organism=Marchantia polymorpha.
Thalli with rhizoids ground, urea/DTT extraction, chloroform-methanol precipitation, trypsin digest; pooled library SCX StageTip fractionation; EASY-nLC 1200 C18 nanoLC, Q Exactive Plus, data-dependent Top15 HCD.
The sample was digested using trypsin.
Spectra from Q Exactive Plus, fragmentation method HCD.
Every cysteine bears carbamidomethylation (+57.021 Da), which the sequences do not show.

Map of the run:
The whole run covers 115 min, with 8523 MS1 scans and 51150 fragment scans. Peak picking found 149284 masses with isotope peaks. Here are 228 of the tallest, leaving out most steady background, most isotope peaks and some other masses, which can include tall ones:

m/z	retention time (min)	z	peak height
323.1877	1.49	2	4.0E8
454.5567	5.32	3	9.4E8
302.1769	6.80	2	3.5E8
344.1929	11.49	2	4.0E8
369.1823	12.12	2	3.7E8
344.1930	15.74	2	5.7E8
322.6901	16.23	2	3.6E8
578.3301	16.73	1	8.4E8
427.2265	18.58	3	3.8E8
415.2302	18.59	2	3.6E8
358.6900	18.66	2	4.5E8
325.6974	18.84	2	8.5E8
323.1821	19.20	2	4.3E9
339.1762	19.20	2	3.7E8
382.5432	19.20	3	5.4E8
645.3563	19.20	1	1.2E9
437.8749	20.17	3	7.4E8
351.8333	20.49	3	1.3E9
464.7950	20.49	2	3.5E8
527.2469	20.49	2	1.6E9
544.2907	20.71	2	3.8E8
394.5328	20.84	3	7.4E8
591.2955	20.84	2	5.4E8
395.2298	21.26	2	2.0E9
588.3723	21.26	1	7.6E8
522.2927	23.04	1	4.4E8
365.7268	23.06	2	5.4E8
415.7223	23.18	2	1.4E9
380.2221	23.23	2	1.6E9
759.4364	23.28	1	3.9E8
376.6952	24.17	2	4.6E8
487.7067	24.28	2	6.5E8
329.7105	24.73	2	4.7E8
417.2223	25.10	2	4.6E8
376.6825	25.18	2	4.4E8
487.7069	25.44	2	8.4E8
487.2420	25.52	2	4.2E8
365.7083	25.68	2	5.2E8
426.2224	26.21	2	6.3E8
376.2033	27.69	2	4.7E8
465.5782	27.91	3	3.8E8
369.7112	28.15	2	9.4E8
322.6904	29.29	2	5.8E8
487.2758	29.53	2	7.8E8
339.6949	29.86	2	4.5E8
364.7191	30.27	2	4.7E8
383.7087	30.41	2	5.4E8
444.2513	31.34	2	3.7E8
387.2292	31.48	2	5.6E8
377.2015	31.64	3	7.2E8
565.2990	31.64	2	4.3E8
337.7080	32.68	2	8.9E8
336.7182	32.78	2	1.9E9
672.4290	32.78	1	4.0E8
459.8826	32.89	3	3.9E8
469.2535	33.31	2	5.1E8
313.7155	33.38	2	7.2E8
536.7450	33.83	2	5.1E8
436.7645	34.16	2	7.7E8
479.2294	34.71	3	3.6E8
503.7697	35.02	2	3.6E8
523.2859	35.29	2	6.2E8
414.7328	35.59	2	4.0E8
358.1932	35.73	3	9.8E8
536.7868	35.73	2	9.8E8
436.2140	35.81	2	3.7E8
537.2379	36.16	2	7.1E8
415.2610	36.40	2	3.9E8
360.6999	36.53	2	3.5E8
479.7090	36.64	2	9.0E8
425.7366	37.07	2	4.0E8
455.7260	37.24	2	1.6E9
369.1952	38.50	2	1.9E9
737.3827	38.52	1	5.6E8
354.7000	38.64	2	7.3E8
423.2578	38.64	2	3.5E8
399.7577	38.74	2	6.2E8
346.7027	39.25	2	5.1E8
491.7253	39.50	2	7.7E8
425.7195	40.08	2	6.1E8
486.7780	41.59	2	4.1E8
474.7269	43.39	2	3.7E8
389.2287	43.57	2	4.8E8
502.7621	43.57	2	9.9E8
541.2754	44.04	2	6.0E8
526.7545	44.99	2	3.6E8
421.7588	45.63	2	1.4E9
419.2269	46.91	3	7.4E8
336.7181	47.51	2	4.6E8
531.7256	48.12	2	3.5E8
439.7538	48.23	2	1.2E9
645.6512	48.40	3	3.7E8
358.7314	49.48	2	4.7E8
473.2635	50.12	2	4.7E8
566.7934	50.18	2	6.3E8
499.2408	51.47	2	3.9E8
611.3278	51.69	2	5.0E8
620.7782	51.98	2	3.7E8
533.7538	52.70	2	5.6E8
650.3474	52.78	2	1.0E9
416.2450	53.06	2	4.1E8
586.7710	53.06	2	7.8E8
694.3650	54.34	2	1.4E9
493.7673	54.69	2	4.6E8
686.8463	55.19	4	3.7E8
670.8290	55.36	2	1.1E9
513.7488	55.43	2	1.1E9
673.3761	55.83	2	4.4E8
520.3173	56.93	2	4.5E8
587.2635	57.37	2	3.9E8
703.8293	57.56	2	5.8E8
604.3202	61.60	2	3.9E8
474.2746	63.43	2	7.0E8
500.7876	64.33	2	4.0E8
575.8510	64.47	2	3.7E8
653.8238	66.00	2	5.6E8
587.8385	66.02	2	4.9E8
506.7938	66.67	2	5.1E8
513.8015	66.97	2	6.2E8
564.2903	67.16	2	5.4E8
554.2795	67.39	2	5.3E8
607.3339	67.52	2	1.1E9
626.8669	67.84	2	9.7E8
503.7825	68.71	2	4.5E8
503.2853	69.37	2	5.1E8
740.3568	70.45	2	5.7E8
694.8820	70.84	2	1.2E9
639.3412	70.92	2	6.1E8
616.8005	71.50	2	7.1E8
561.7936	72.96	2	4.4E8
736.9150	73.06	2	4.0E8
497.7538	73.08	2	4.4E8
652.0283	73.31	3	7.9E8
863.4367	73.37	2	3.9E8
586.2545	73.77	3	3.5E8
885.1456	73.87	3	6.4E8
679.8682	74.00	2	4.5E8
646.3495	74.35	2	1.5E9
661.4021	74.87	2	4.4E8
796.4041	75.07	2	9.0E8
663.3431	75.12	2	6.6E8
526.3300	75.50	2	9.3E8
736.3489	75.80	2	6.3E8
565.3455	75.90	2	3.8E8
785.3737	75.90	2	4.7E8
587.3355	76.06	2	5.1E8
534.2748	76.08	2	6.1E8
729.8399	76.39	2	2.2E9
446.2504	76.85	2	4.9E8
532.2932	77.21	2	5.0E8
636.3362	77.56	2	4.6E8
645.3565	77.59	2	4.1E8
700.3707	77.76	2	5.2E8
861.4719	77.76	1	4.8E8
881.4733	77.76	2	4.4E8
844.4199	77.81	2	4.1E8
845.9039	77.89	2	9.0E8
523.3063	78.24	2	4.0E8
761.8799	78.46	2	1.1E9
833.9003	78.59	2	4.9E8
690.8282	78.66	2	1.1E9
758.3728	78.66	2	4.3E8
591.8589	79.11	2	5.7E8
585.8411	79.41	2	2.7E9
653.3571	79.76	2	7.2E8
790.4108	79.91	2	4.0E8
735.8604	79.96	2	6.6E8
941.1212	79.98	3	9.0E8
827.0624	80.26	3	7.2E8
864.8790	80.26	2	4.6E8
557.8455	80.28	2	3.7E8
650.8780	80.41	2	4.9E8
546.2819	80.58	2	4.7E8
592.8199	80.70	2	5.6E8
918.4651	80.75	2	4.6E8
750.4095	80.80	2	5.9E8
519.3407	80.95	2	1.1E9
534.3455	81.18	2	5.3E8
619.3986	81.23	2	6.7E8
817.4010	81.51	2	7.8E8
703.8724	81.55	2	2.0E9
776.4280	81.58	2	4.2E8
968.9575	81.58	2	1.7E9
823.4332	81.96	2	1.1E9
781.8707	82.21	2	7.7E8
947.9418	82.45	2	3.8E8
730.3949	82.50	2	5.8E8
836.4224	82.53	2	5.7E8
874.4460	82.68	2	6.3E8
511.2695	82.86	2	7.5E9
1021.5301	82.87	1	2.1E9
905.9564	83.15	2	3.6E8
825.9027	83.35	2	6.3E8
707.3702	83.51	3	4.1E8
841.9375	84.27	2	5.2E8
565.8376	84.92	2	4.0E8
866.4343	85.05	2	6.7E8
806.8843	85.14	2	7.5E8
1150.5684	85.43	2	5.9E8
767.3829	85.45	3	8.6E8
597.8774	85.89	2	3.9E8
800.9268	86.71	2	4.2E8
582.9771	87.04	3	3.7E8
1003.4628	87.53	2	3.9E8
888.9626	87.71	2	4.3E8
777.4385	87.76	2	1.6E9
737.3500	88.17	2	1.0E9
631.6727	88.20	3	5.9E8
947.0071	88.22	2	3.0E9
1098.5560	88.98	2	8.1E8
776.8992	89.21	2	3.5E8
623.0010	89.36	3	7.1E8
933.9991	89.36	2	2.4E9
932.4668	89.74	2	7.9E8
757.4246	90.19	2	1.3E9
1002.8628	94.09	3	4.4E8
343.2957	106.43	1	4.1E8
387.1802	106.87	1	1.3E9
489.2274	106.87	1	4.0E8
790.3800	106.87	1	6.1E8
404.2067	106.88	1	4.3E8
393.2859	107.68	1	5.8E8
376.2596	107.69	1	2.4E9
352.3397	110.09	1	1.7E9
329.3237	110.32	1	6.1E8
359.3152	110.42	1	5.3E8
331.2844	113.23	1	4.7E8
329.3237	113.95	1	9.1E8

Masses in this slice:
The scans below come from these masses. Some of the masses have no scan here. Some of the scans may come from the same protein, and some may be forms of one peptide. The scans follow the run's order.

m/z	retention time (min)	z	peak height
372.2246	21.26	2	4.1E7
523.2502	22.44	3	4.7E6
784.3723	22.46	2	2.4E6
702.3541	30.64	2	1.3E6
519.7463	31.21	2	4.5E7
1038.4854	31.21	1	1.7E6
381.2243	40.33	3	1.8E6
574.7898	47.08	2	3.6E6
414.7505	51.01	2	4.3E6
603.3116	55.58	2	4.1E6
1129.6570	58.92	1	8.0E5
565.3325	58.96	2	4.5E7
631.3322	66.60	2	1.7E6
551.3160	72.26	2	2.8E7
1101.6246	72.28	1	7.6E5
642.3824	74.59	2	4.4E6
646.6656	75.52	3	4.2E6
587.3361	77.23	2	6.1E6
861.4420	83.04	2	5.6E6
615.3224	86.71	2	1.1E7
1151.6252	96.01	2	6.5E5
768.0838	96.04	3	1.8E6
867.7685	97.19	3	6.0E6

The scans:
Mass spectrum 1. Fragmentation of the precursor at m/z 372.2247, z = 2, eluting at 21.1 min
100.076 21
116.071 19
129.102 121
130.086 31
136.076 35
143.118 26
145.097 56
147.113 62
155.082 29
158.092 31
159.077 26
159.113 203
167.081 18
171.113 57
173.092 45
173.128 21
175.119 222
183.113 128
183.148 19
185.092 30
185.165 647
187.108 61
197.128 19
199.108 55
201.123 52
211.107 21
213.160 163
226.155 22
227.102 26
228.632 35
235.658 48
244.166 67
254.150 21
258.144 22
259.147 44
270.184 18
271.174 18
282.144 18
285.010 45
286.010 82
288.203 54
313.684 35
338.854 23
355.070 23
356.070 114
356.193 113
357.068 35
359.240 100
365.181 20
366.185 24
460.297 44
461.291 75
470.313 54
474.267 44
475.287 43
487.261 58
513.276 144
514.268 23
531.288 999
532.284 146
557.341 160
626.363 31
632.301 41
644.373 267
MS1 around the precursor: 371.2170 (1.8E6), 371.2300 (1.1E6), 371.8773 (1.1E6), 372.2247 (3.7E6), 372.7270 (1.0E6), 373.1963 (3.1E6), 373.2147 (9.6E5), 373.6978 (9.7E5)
Top hit: VLGTPTR (0.55)
Peaks accounted for: y5 531.288 | a2 185.165 | y6 644.373 | y1 175.119 | b2 213.160 | y5-18 513.276 | y3-17 356.193 | internal LG 171.113 | internal TP 199.108 | y4 474.267 | y4-18^2 228.632 | y6-18^2 313.684 | y1-17 158.092 | y6-18 626.363 | internal GT 159.077 | internal LG-28 143.118 | y5-17 514.268 | b3 270.184

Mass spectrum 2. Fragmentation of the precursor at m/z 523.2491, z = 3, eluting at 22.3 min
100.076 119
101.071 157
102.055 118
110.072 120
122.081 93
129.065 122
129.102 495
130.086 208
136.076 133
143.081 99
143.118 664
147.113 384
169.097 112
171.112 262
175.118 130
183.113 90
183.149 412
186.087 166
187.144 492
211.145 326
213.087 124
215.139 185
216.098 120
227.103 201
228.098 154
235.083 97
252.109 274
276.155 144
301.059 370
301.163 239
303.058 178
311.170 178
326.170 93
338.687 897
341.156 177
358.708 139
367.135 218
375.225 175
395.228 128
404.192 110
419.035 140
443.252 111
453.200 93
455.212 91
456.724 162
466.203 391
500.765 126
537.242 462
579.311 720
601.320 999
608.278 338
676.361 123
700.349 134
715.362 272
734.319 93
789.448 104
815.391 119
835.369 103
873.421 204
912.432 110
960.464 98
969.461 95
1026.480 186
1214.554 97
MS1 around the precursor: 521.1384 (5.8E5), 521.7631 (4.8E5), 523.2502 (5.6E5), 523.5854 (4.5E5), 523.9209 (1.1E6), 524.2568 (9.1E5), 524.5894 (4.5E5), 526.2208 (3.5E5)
Top hit: NHDVAASGTNPEVEK (0.99)
Peaks accounted for: y5 601.320 | y1-18 129.102 | b5 537.242 | b4 466.203 | y1 147.113 | b6 608.278 | b2 252.109 | y6 715.362 | y5^2 301.163 | b3 367.135 | y1-17 130.086 | y3 375.225 | y2 276.155 | immonium H 110.072 | internal ASG 216.098 | immonium E 102.055 | b9-18 835.369 | y9 960.464 | b2-17 235.083 | internal PEV 326.170 | b8-18 734.319 | internal PEVE 455.212

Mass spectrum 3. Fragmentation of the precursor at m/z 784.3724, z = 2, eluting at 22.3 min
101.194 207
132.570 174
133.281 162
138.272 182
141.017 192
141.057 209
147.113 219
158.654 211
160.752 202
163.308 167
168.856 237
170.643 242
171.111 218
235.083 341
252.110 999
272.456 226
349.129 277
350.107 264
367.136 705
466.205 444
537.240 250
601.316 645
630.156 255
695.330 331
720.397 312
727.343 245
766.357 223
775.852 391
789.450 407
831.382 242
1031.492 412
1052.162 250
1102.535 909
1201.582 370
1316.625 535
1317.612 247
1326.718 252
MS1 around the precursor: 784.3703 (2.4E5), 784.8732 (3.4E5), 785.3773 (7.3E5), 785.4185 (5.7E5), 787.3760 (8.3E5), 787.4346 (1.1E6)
Same neutral mass as scan 2, at another charge and at about the same time. The peaks in common include scan 2's b2, b3, b4, b5, y1 and y5.
Top hit: NHDVAASGTNPEVEK (0.99)
Peaks accounted for: b2 252.110 | y11 1102.535 | b3 367.136 | y5 601.316 | y13 1316.625 | b4 466.205 | y10 1031.492 | precursor-17^2 775.852 | y12 1201.582 | b2-17 235.083 | b3-18 349.129 | b3-17 350.107 | b5 537.240 | y14^2 727.343 | y1 147.113 | internal VA 171.111

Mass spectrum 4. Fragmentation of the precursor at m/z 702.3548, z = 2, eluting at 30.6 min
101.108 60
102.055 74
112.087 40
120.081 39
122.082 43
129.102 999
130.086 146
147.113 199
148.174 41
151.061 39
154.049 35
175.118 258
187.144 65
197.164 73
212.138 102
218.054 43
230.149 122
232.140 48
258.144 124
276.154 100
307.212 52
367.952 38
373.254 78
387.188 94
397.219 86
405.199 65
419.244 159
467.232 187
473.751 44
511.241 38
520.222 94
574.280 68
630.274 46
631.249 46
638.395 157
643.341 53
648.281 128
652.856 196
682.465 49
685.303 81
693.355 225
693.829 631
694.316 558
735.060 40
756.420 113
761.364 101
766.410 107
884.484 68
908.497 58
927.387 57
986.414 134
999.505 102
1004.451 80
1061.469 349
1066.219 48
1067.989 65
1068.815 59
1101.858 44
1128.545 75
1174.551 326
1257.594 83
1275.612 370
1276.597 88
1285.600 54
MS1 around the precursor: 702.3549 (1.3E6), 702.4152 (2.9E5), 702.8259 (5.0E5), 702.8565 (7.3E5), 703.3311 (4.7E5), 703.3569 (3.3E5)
Top hit: KTIGNEIQDEEK (0.99)
Peaks accounted for: y1-18 129.102 | precursor-17^2 693.829 | y11 1275.612 | y9 1061.469 | y10 1174.551 | precursor-18^2 693.355 | y1 147.113 | y1-17 130.086 | y5 648.281 | y2-18 258.144 | b2 230.149 | b7 756.420 | b9 999.505 | b2-18 212.138 | y6 761.364 | y2 276.154 | y4 520.222 | y3-18 387.188 | b11 1257.594 | y8 1004.451 | b10 1128.545 | immonium E 102.055 | b8 884.484 | y3 405.199 | a1 101.108 | b6 643.341 | y5-18 630.274 | y5-17 631.249

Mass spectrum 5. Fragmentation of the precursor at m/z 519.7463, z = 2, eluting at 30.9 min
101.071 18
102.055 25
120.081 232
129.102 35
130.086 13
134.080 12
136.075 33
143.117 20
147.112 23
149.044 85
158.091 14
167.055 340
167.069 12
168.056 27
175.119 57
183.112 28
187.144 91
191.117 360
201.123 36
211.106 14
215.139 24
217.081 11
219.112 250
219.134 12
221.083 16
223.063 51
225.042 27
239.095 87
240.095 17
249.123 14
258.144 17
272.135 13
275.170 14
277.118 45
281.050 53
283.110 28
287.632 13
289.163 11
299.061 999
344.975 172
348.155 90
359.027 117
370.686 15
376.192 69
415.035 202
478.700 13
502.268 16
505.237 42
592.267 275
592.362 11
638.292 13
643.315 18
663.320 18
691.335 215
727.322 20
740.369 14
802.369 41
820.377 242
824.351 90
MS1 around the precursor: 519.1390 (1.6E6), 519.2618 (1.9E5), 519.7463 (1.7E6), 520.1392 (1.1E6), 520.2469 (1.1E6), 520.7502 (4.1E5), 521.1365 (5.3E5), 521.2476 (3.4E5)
Top hit: AFEVSESNR (0.99)
Peaks accounted for: a2 191.117 | y5 592.267 | b2 219.112 | y7 820.377 | immonium F 120.081 | y6 691.335 | b3 348.155 | y3 376.192 | y1 175.119 | y4 505.237 | y7-18 802.369 | immonium E 102.055 | y1-17 158.091 | y5-18^2 287.632 | y2-17 272.135 | y2 289.163

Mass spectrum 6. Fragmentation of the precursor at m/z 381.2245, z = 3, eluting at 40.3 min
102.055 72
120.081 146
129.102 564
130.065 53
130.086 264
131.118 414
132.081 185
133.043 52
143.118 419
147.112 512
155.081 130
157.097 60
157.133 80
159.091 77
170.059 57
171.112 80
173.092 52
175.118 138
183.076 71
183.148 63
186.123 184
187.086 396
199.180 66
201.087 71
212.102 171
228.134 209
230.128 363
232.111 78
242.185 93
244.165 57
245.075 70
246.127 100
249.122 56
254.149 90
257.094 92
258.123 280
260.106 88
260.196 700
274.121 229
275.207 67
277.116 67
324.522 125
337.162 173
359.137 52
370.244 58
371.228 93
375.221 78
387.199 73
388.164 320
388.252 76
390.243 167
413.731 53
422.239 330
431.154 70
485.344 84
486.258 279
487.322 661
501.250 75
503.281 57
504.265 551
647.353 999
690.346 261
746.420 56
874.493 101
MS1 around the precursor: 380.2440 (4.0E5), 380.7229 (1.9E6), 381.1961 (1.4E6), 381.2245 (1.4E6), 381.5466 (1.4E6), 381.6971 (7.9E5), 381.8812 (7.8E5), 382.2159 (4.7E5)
Top hit: GIPSDVGQLKK (0.90)
Peaks accounted for: y1-18 129.102 | y1 147.112 | a2 143.118 | y1-17 130.086 | y9^3 324.522 | y8 874.493 | b2 171.112 | precursor-18^3 375.221 | y2 275.207

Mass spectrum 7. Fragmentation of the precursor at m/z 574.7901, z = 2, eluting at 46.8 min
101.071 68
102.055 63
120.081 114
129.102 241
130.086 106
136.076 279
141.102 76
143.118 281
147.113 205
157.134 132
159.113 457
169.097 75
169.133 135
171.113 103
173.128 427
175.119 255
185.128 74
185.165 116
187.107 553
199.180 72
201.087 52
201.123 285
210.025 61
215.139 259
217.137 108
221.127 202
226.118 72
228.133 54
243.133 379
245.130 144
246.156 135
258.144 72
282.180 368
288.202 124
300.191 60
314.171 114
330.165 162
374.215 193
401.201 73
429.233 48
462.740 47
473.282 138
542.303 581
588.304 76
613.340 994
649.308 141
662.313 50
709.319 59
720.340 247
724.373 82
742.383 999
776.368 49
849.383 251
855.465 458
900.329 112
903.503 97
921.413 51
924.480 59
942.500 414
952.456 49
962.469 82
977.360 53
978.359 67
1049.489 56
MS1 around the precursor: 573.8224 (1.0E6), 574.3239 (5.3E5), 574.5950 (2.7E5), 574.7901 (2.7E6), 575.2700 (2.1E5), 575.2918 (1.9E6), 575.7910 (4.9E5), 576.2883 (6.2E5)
Top hit: no peptide assigned

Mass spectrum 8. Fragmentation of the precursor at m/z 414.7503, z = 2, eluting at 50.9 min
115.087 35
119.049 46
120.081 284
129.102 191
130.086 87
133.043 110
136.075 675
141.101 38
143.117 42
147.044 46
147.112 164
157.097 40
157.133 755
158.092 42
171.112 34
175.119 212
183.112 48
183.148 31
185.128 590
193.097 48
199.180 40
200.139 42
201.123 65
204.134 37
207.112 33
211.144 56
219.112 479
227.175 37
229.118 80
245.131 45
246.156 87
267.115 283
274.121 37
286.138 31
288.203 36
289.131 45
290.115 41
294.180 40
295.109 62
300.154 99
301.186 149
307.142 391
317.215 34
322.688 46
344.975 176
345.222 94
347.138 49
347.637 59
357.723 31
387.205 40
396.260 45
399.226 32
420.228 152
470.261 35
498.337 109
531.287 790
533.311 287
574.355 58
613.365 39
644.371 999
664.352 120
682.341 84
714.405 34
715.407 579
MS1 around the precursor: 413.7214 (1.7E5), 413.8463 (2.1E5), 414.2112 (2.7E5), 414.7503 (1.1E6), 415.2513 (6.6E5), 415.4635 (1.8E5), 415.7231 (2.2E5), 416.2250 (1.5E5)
Top hit: LALDAVAR (0.85)
Peaks accounted for: y6 644.371 | y5 531.287 | a2 157.133 | b2 185.128 | y7 715.407 | y1 175.119 | internal ALD 300.154 | y3 345.222 | y2 246.156 | internal LD 229.118 | internal LD-28 201.123 | y6^2 322.688 | y1-17 158.092 | internal AV-28 143.117 | internal AV 171.112 | internal LDAV 399.226 | internal DAV 286.138

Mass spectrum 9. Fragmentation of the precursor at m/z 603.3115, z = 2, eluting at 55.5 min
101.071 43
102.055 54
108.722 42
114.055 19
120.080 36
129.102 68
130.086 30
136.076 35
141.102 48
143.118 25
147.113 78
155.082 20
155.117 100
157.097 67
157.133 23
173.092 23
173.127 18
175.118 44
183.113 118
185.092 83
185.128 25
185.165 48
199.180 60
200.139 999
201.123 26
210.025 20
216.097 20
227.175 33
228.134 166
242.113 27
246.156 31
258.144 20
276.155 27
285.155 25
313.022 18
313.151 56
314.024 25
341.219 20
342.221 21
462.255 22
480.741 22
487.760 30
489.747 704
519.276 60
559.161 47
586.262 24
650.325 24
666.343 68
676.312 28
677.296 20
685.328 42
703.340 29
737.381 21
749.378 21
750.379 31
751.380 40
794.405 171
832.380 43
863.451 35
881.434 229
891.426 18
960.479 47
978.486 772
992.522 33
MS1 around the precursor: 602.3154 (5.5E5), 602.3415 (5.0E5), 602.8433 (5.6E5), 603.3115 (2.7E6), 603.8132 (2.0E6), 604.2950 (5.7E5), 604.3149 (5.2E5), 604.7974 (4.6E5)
Top hit: NIPSGAFGSVEK (0.99)
Peaks accounted for: a2 200.139 | y10 978.486 | y10^2 489.747 | y9 881.434 | y8 794.405 | b2 228.134 | internal PS 185.092 | y1 147.113 | y1-18 129.102 | y6 666.343 | internal PS-28 157.097 | y5 519.276 | internal PSGA 313.151 | immonium E 102.055 | y10-18 960.479 | immonium F 120.080 | y1-17 130.086 | y2 276.155 | internal PSG 242.113 | y4 462.255 | y10-18^2 480.741 | y7 737.381 | y2-18 258.144 | internal SGA 216.097

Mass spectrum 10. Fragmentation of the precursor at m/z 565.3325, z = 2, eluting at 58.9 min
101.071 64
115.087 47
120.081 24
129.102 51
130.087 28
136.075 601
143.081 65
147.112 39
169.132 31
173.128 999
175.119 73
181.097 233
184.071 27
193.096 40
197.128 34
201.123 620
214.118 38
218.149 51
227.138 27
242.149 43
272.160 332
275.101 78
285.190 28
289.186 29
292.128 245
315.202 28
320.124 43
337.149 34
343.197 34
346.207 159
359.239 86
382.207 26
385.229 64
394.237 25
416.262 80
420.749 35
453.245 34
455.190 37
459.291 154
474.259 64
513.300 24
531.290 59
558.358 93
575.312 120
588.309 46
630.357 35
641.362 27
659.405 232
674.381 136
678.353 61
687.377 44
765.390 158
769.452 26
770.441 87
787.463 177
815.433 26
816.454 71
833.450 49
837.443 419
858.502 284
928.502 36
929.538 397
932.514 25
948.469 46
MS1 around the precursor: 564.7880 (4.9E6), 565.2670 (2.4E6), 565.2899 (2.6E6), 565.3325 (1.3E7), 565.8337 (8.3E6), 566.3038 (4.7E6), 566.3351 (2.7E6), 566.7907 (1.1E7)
Top hit: SLAAQTVLGAAK (0.99)
Peaks accounted for: a2 173.128 | b2 201.123 | y10 929.538 | b3 272.160 | y9 858.502 | y7 659.405 | y8 787.463 | y4 346.207 | y5 459.291 | y6 558.358 | y8-17 770.441 | internal AA 143.081 | y8-18^2 385.229 | immonium Q 101.071 | y1-18 129.102 | y2 218.149 | internal AA-28 115.087 | internal LGA 242.149 | y1 147.112 | y9-18^2 420.749 | b5-18 453.245 | b4 343.197 | y3 289.186 | a4 315.202 | y1-17 130.087 | y8-18 769.452 | y8^2 394.237 | y11-17^2 513.300

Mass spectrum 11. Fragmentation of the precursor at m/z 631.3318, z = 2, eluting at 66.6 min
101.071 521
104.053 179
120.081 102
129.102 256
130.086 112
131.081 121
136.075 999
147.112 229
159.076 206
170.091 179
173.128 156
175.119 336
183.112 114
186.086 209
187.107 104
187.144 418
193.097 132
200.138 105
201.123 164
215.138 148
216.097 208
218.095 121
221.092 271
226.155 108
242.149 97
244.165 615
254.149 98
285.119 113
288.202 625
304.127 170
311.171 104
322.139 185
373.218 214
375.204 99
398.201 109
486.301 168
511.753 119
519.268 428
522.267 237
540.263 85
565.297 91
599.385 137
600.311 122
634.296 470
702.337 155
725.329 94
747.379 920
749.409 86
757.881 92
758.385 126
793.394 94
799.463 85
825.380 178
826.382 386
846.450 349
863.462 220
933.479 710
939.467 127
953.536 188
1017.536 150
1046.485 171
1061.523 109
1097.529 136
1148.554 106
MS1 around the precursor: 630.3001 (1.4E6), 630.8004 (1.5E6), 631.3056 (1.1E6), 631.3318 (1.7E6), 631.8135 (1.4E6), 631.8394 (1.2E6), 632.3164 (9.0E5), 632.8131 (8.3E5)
Top hit: LSQSVLDACLR (0.99)
Peaks accounted for: y6 747.379 | y8 933.479 | y2 288.202 | immonium Q 101.071 | y5 634.296 | y4 519.268 | y7 846.450 | y1 175.119 | y9-18^2 522.267 | b2 201.123 | a2 173.128 | b2-18 183.112 | b4-18 398.201 | b3-18 311.171
Apparently also in the isolation window: NMGDM[+15.9949]VLLPTR/2 at m/z 631.82, with y3 373.218 | y4 486.301 | y5 599.385 | y9 1017.536

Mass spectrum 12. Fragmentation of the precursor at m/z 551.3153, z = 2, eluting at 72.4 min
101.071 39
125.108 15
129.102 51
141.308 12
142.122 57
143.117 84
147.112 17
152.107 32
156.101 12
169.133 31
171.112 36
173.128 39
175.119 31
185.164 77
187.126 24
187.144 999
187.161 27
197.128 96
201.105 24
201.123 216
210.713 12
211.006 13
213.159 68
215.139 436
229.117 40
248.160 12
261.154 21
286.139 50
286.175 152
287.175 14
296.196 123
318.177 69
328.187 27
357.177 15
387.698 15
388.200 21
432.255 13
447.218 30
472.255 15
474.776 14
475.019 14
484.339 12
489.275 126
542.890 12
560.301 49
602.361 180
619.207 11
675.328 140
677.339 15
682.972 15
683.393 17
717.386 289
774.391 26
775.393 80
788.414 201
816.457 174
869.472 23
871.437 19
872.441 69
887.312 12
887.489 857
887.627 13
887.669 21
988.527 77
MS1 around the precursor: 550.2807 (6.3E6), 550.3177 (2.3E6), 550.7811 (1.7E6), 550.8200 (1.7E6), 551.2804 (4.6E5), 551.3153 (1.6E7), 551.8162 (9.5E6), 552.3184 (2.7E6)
Top hit: LTVLDLEGNK (0.90)
Peaks accounted for: a2 187.144 | b2 215.139 | internal TV 201.123 | y7 788.414 | y6 675.328 | b3-18 296.196 | b2-18 197.128 | y9 988.527 | internal VL-28 185.164 | y3 318.177 | internal VL 213.159 | y1-18 129.102 | y5 560.301 | internal LD 229.117 | internal TV-28 173.128 | y4 447.218 | internal VLD 328.187 | y8-18 869.472 | y2 261.154 | y1 147.112

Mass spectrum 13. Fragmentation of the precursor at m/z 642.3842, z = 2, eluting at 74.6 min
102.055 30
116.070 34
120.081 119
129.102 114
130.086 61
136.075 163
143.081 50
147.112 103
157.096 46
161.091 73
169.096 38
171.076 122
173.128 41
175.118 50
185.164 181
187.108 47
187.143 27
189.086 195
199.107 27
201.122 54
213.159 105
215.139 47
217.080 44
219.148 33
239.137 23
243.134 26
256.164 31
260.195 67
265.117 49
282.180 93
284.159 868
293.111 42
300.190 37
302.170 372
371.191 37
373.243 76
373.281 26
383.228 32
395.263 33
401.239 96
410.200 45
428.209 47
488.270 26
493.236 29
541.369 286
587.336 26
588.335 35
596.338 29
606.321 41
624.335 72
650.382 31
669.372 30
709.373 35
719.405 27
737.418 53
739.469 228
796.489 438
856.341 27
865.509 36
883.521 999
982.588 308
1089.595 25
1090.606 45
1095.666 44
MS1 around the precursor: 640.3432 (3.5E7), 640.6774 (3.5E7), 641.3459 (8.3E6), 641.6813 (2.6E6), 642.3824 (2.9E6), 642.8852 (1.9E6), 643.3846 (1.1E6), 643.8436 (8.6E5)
Top hit: STLVSGPTPALLK (0.99)
Peaks accounted for: y9 883.521 | b3-18 284.159 | y8 796.489 | b3 302.170 | y10 982.588 | y5 541.369 | y7 739.469 | b2 189.086 | internal LV-28 185.164 | b2-18 171.076 | y1-18 129.102 | internal LV 213.159 | y1 147.112 | b4 401.239 | internal PAL 282.180 | a4 373.243 | a2 161.091 | b7-18 624.335 | y2 260.195 | y1-17 130.086 | internal VS 187.108 | internal TL 215.139 | y11 1095.666 | internal PA 169.096 | internal LVS 300.190 | y9-18 865.509 | internal PALL 395.263 | b4-18 383.228 | internal PT 199.107 | internal TL-28 187.143 | y3 373.281 | b5 488.270

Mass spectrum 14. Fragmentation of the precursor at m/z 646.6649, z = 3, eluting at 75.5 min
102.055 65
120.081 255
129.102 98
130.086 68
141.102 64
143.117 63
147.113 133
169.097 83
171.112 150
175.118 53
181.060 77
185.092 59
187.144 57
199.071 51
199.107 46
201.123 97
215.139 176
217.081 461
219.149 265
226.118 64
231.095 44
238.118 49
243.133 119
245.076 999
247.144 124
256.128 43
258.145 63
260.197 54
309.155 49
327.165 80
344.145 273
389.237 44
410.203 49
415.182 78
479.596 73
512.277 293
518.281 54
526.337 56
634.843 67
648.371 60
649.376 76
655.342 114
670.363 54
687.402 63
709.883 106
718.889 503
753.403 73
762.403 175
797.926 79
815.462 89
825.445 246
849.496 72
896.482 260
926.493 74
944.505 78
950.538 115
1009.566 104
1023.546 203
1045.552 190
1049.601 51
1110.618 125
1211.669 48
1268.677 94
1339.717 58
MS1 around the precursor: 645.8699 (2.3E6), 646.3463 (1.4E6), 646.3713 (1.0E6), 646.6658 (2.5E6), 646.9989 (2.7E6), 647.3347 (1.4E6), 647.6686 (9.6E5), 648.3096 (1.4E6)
Top hit: DEVASPAGTTIAGIHELEK (0.99)
Peaks accounted for: b2 245.076 | y14^2 718.889 | a2 217.081 | b3 344.145 | y8 896.482 | y7 825.445 | internal TI 215.139 | y15^2 762.403 | internal VA 171.112 | y1 147.113 | y10 1110.618 | internal EL 243.133 | y5 655.342 | y14-18^2 709.883 | y9 1009.566 | y1-18 129.102 | y12 1268.677 | internal PA 169.097 | internal ASPA 327.165 | y16^2 797.926 | b4 415.182 | y15-18^2 753.403 | y1-17 130.086 | y12^2 634.843 | immonium E 102.055 | internal PAG 226.118 | internal PA-28 141.102 | internal VA-28 143.117 | y2-18 258.145 | internal SP 185.092 | y13 1339.717 | internal TI-28 187.144 | y13^2 670.363 | y4 518.281 | internal ASP-18 238.118 | y11 1211.669 | y3 389.237 | internal ASP 256.128
Apparently also in the isolation window: VFTEQAENLLK/2 at m/z 646.35, with b2 247.144 | y2 260.197 | y6 687.402 | y7 815.462 | y8 944.505 | y9 1045.552

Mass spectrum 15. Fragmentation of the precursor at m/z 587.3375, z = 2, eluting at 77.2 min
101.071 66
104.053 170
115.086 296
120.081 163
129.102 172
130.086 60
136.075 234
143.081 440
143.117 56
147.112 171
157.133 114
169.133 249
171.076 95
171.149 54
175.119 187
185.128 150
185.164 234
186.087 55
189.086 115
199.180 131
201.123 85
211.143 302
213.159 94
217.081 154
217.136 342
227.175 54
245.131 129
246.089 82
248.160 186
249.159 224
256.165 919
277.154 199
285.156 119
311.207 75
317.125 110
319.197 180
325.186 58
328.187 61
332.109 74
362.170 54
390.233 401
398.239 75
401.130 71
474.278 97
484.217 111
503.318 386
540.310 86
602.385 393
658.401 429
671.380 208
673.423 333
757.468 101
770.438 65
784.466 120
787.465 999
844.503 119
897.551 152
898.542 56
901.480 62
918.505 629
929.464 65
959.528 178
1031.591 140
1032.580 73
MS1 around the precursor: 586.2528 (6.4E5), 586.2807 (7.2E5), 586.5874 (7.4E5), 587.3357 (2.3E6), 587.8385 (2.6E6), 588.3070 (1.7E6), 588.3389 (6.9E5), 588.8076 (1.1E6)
Top hit: AALMNAVIAATK (0.99)
Peaks accounted for: y8 787.465 | b3 256.165 | y9 918.505 | b2 143.081 | y4 390.233 | y6 602.385 | y5 503.318 | internal LM-28 217.136 | y7 673.423 | a2 115.086 | internal VI-28 185.164 | y2 248.160 | y3 319.197 | y1-18 129.102 | y1 147.112 | immonium M 104.053 | internal AL 185.128 | y10 1031.591 | internal LM 245.131 | internal NAV 285.156 | internal AL-28 157.133 | b5-17 484.217 | internal MNA 317.125 | internal VI 213.159 | internal MN 246.089 | internal NAVI 398.239 | y8-17 770.438 | y9-17 901.480 | y1-17 130.086 | internal NA 186.087
Apparently also in the isolation window: TDDSVAIIWR/2 at m/z 588.31, with y1 175.119 | b2 217.081 | b3 332.109 | y3 474.278 | y5 658.401 | y6 757.468 | y7 844.503 | y8 959.528

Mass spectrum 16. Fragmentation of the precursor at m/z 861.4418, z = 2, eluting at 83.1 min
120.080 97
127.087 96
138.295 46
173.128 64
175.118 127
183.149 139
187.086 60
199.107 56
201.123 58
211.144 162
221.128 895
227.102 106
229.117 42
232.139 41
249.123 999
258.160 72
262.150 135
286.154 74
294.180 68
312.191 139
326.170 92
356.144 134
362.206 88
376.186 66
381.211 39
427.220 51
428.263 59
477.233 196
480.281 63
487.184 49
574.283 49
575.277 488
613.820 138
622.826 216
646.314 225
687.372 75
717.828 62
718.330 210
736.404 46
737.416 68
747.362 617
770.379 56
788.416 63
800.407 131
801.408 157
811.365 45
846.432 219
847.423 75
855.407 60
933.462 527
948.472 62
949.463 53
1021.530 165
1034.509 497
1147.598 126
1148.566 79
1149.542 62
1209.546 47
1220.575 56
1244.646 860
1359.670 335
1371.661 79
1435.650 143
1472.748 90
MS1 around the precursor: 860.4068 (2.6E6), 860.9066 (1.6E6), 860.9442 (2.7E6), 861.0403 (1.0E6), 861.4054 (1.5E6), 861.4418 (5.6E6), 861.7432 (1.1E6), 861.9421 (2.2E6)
Top hit: TFIDPLTSVTAPSESR as its M+1 isotope (0.99)
Peaks accounted for: b2 249.123 | a2 221.128 | y12 1244.646 | y7 747.362 | y9 933.462 | y10 1034.509 | y5 575.277 | y13 1359.670 | y6 646.314 | y8 846.432 | y12^2 622.826 | b4 477.233 | internal PL 211.144 | y15-18^2 801.408 | internal PL-28 183.149 | internal PLT 312.191 | y12-18^2 613.820 | y2 262.150 | y1 175.118 | y11 1147.598 | immonium F 120.080 | internal IDP 326.170 | y14 1472.748 | b3 362.206 | b6 687.372 | internal PLT-18 294.180 | internal FID 376.186 | internal VT-28 173.128 | b7 788.416 | internal VT 201.123 | internal DPLT 427.220 | b5 574.283 | internal ID 229.117

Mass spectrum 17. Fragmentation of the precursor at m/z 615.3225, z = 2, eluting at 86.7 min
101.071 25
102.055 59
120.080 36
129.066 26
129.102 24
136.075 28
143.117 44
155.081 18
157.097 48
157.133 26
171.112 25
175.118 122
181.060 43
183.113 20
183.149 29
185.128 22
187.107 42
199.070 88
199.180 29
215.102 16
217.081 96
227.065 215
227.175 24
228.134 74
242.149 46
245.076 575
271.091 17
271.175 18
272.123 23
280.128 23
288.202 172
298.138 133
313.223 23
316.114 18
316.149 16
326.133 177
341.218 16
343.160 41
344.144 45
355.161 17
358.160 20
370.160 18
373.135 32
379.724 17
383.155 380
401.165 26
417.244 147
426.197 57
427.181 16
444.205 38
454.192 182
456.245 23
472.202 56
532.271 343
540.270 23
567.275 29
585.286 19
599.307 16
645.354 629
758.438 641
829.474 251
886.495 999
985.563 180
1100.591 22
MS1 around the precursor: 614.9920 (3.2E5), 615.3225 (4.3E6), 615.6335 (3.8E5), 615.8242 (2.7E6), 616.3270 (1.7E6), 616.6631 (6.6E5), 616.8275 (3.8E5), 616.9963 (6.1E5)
Top hit: EDVGALLDELR (0.99)
Peaks accounted for: y8 886.495 | y6 758.438 | y5 645.354 | b2 245.076 | b4-18 383.155 | y4 532.271 | y7 829.474 | b2-18 227.065 | b5-18 454.192 | y9 985.563 | b3-18 326.133 | y2 288.202 | y3 417.244 | y1 175.118 | a2 217.081 | internal VGA 228.134 | a1 102.055 | b5 472.202 | internal VG 157.097 | internal GAL 242.149 | b3 344.144 | internal DV-28 187.107 | internal DVGA 343.160 | a5 444.205 | b6-18 567.275 | internal LL-28 199.180 | internal GA 129.066 | internal AL-28 157.133 | b4 401.165 | internal GA-28 101.071 | internal LL 227.175 | internal VG-28 129.102 | internal DVG 272.123 | internal AL 185.128 | y10 1100.591 | internal LDE 358.160 | b6 585.286 | y2-17 271.175 | y6^2 379.724 | internal VGAL 341.218 | a3 316.149 | internal DV 215.102

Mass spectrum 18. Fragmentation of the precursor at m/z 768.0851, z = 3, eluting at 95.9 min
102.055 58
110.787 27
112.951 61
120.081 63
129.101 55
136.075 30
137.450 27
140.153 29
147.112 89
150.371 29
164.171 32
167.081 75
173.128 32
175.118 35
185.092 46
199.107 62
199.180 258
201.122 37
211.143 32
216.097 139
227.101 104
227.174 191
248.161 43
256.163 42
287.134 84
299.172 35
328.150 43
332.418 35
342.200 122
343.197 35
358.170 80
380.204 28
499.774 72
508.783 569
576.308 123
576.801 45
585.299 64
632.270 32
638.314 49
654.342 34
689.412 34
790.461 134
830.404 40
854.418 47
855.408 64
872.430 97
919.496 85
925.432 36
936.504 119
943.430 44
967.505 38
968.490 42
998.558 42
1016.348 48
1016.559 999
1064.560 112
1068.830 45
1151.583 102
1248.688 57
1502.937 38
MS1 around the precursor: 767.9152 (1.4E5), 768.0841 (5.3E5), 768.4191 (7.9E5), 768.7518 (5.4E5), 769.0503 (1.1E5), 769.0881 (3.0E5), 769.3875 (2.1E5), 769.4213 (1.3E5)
Top hit: ILDLSENSLTTVPETLSQLTK (0.90)
Peaks accounted for: y9 1016.559 | y9^2 508.783 | a2 199.180 | b2 227.174 | internal SQ 216.097 | y7 790.461 | b3 342.200 | internal PE 227.101 | b8 872.430 | y1 147.112 | y8 919.496 | y9-18^2 499.774 | b8-17 855.408 | internal PE-28 199.107 | immonium E 102.055 | y1-18 129.101 | b8-18 854.418 | y2 248.161 | internal PET 328.150 | b9-17 968.490 | y9-18 998.558 | b9-18 967.505 | internal LS 201.122 | internal QLT 343.197 | y6 689.412 | internal LS-28 173.128

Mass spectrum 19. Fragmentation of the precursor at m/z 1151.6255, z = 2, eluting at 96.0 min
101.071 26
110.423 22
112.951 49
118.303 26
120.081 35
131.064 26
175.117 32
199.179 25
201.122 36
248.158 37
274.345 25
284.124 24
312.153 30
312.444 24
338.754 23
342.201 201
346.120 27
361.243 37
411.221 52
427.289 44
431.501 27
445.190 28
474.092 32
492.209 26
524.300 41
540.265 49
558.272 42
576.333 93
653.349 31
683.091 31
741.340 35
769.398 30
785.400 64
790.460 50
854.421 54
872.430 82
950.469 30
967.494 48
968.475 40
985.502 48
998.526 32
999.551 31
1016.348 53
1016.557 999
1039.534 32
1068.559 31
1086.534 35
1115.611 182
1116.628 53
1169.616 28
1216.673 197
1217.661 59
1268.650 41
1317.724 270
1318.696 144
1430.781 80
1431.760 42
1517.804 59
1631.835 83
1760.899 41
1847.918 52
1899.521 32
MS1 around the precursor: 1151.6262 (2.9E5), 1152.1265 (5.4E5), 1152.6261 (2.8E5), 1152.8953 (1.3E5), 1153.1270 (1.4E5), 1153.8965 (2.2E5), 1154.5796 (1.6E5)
Same neutral mass as scan 18, in a different charge state and at about the same time. Recurring here: scan 18's b3, b8, y2, y7 and y9.
Top hit: ILDLSENSLTTVPETLSQLTK (0.99)
Peaks accounted for: y9 1016.557 | y12 1317.724 | b3 342.201 | y11 1216.673 | y10 1115.611 | y5 576.333 | b8 872.430 | y13 1430.781 | b7 785.400 | b8-18 854.421 | y7 790.460 | b9-18 967.494 | b9 985.502 | b12-18 1268.650 | b5-18 524.300 | y16 1760.899 | b9-17 968.475 | y3 361.243 | y2 248.158 | internal LS 201.122 | b6-18 653.349 | b10-18 1068.559 | internal DLSE 445.190 | b11-18 1169.616 | immonium Q 101.071 | a2 199.179

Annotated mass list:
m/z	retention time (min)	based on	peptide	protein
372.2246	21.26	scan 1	VLGTPTR (uncertain)	-
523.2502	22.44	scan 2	NHDVAASGTNPEVEK	Pentacotripeptide-repeat region of PRORP domain-containing protein (A0A176VYQ5)
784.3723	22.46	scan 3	NHDVAASGTNPEVEK	Pentacotripeptide-repeat region of PRORP domain-containing protein (A0A176VYQ5)
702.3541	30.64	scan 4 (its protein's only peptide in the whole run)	KTIGNEIQDEEK	Mitochondrial import receptor subunit TOM5 homolog (A0AAF6B9C0) (rests on one peptide)
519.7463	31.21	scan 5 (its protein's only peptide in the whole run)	AFEVSESNR	Macro domain-containing protein (A0A2R6XMK0) (rests on one peptide)
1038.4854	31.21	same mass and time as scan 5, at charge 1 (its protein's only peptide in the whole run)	AFEVSESNR	Macro domain-containing protein (A0A2R6XMK0) (rests on one peptide)
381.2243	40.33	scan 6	GIPSDVGQLKK	Pyrroline-5-carboxylate reductase (A0A176W7J1)
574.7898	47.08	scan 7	unlabelled	-
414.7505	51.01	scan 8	LALDAVAR	Pentacotripeptide-repeat region of PRORP domain-containing protein (A0A176VYQ5)
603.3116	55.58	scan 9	NIPSGAFGSVEK	Pyrroline-5-carboxylate reductase (A0A176W7J1)
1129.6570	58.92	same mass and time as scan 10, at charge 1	SLAAQTVLGAAK	Pyrroline-5-carboxylate reductase (A0A176W7J1)
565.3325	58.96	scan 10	SLAAQTVLGAAK	Pyrroline-5-carboxylate reductase (A0A176W7J1)
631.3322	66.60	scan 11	LSQSVLDACLR	Pentacotripeptide-repeat region of PRORP domain-containing protein (A0A176VYQ5)
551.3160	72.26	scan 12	LTVLDLEGNK	Pyrroline-5-carboxylate reductase (A0A176W7J1)
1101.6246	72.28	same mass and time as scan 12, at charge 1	LTVLDLEGNK	Pyrroline-5-carboxylate reductase (A0A176W7J1)
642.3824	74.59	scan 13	STLVSGPTPALLK	Pyrroline-5-carboxylate reductase (A0A176W7J1)
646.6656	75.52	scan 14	DEVASPAGTTIAGIHELEK	Pyrroline-5-carboxylate reductase (A0A176W7J1)
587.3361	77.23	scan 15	AALMNAVIAATK	Pyrroline-5-carboxylate reductase (A0A176W7J1)
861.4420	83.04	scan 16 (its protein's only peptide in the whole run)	TFIDPLTSVTAPSESR as its M+1 isotope	Macro domain-containing protein (A0A2R6XMK0) (rests on one peptide)
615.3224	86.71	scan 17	EDVGALLDELR	Pentacotripeptide-repeat region of PRORP domain-containing protein (A0A176VYQ5)
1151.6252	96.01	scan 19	ILDLSENSLTTVPETLSQLTK	Pyrroline-5-carboxylate reductase (A0A176W7J1)
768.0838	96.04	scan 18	ILDLSENSLTTVPETLSQLTK	Pyrroline-5-carboxylate reductase (A0A176W7J1)
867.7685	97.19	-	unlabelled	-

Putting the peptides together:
- Scans 2, 3, 8, 11 and 17: 4 peptides of Pentacotripeptide-repeat region of PRORP domain-containing protein (AXG93_1712s1160, A0A176VYQ5). These scans cover residues 112-126, 161-168, 187-197 and 388-398 of its 424 residues.
- Scans 5 and 16: 2 peptides of Macro domain-containing protein (MARPO_0008s0106, A0A2R6XMK0). These scans cover residues 34-42 and 51-66 of its 577 residues.
- Scans 6, 9, 10, 12, 13, 14, 15, 18 and 19: 8 peptides of Pyrroline-5-carboxylate reductase (AXG93_2960s1330, A0A176W7J1). These scans cover residues 150-159, 186-196, 303-315, 439-450, 500-520, 916-927, 941-959 and 964-975 of its 982 residues.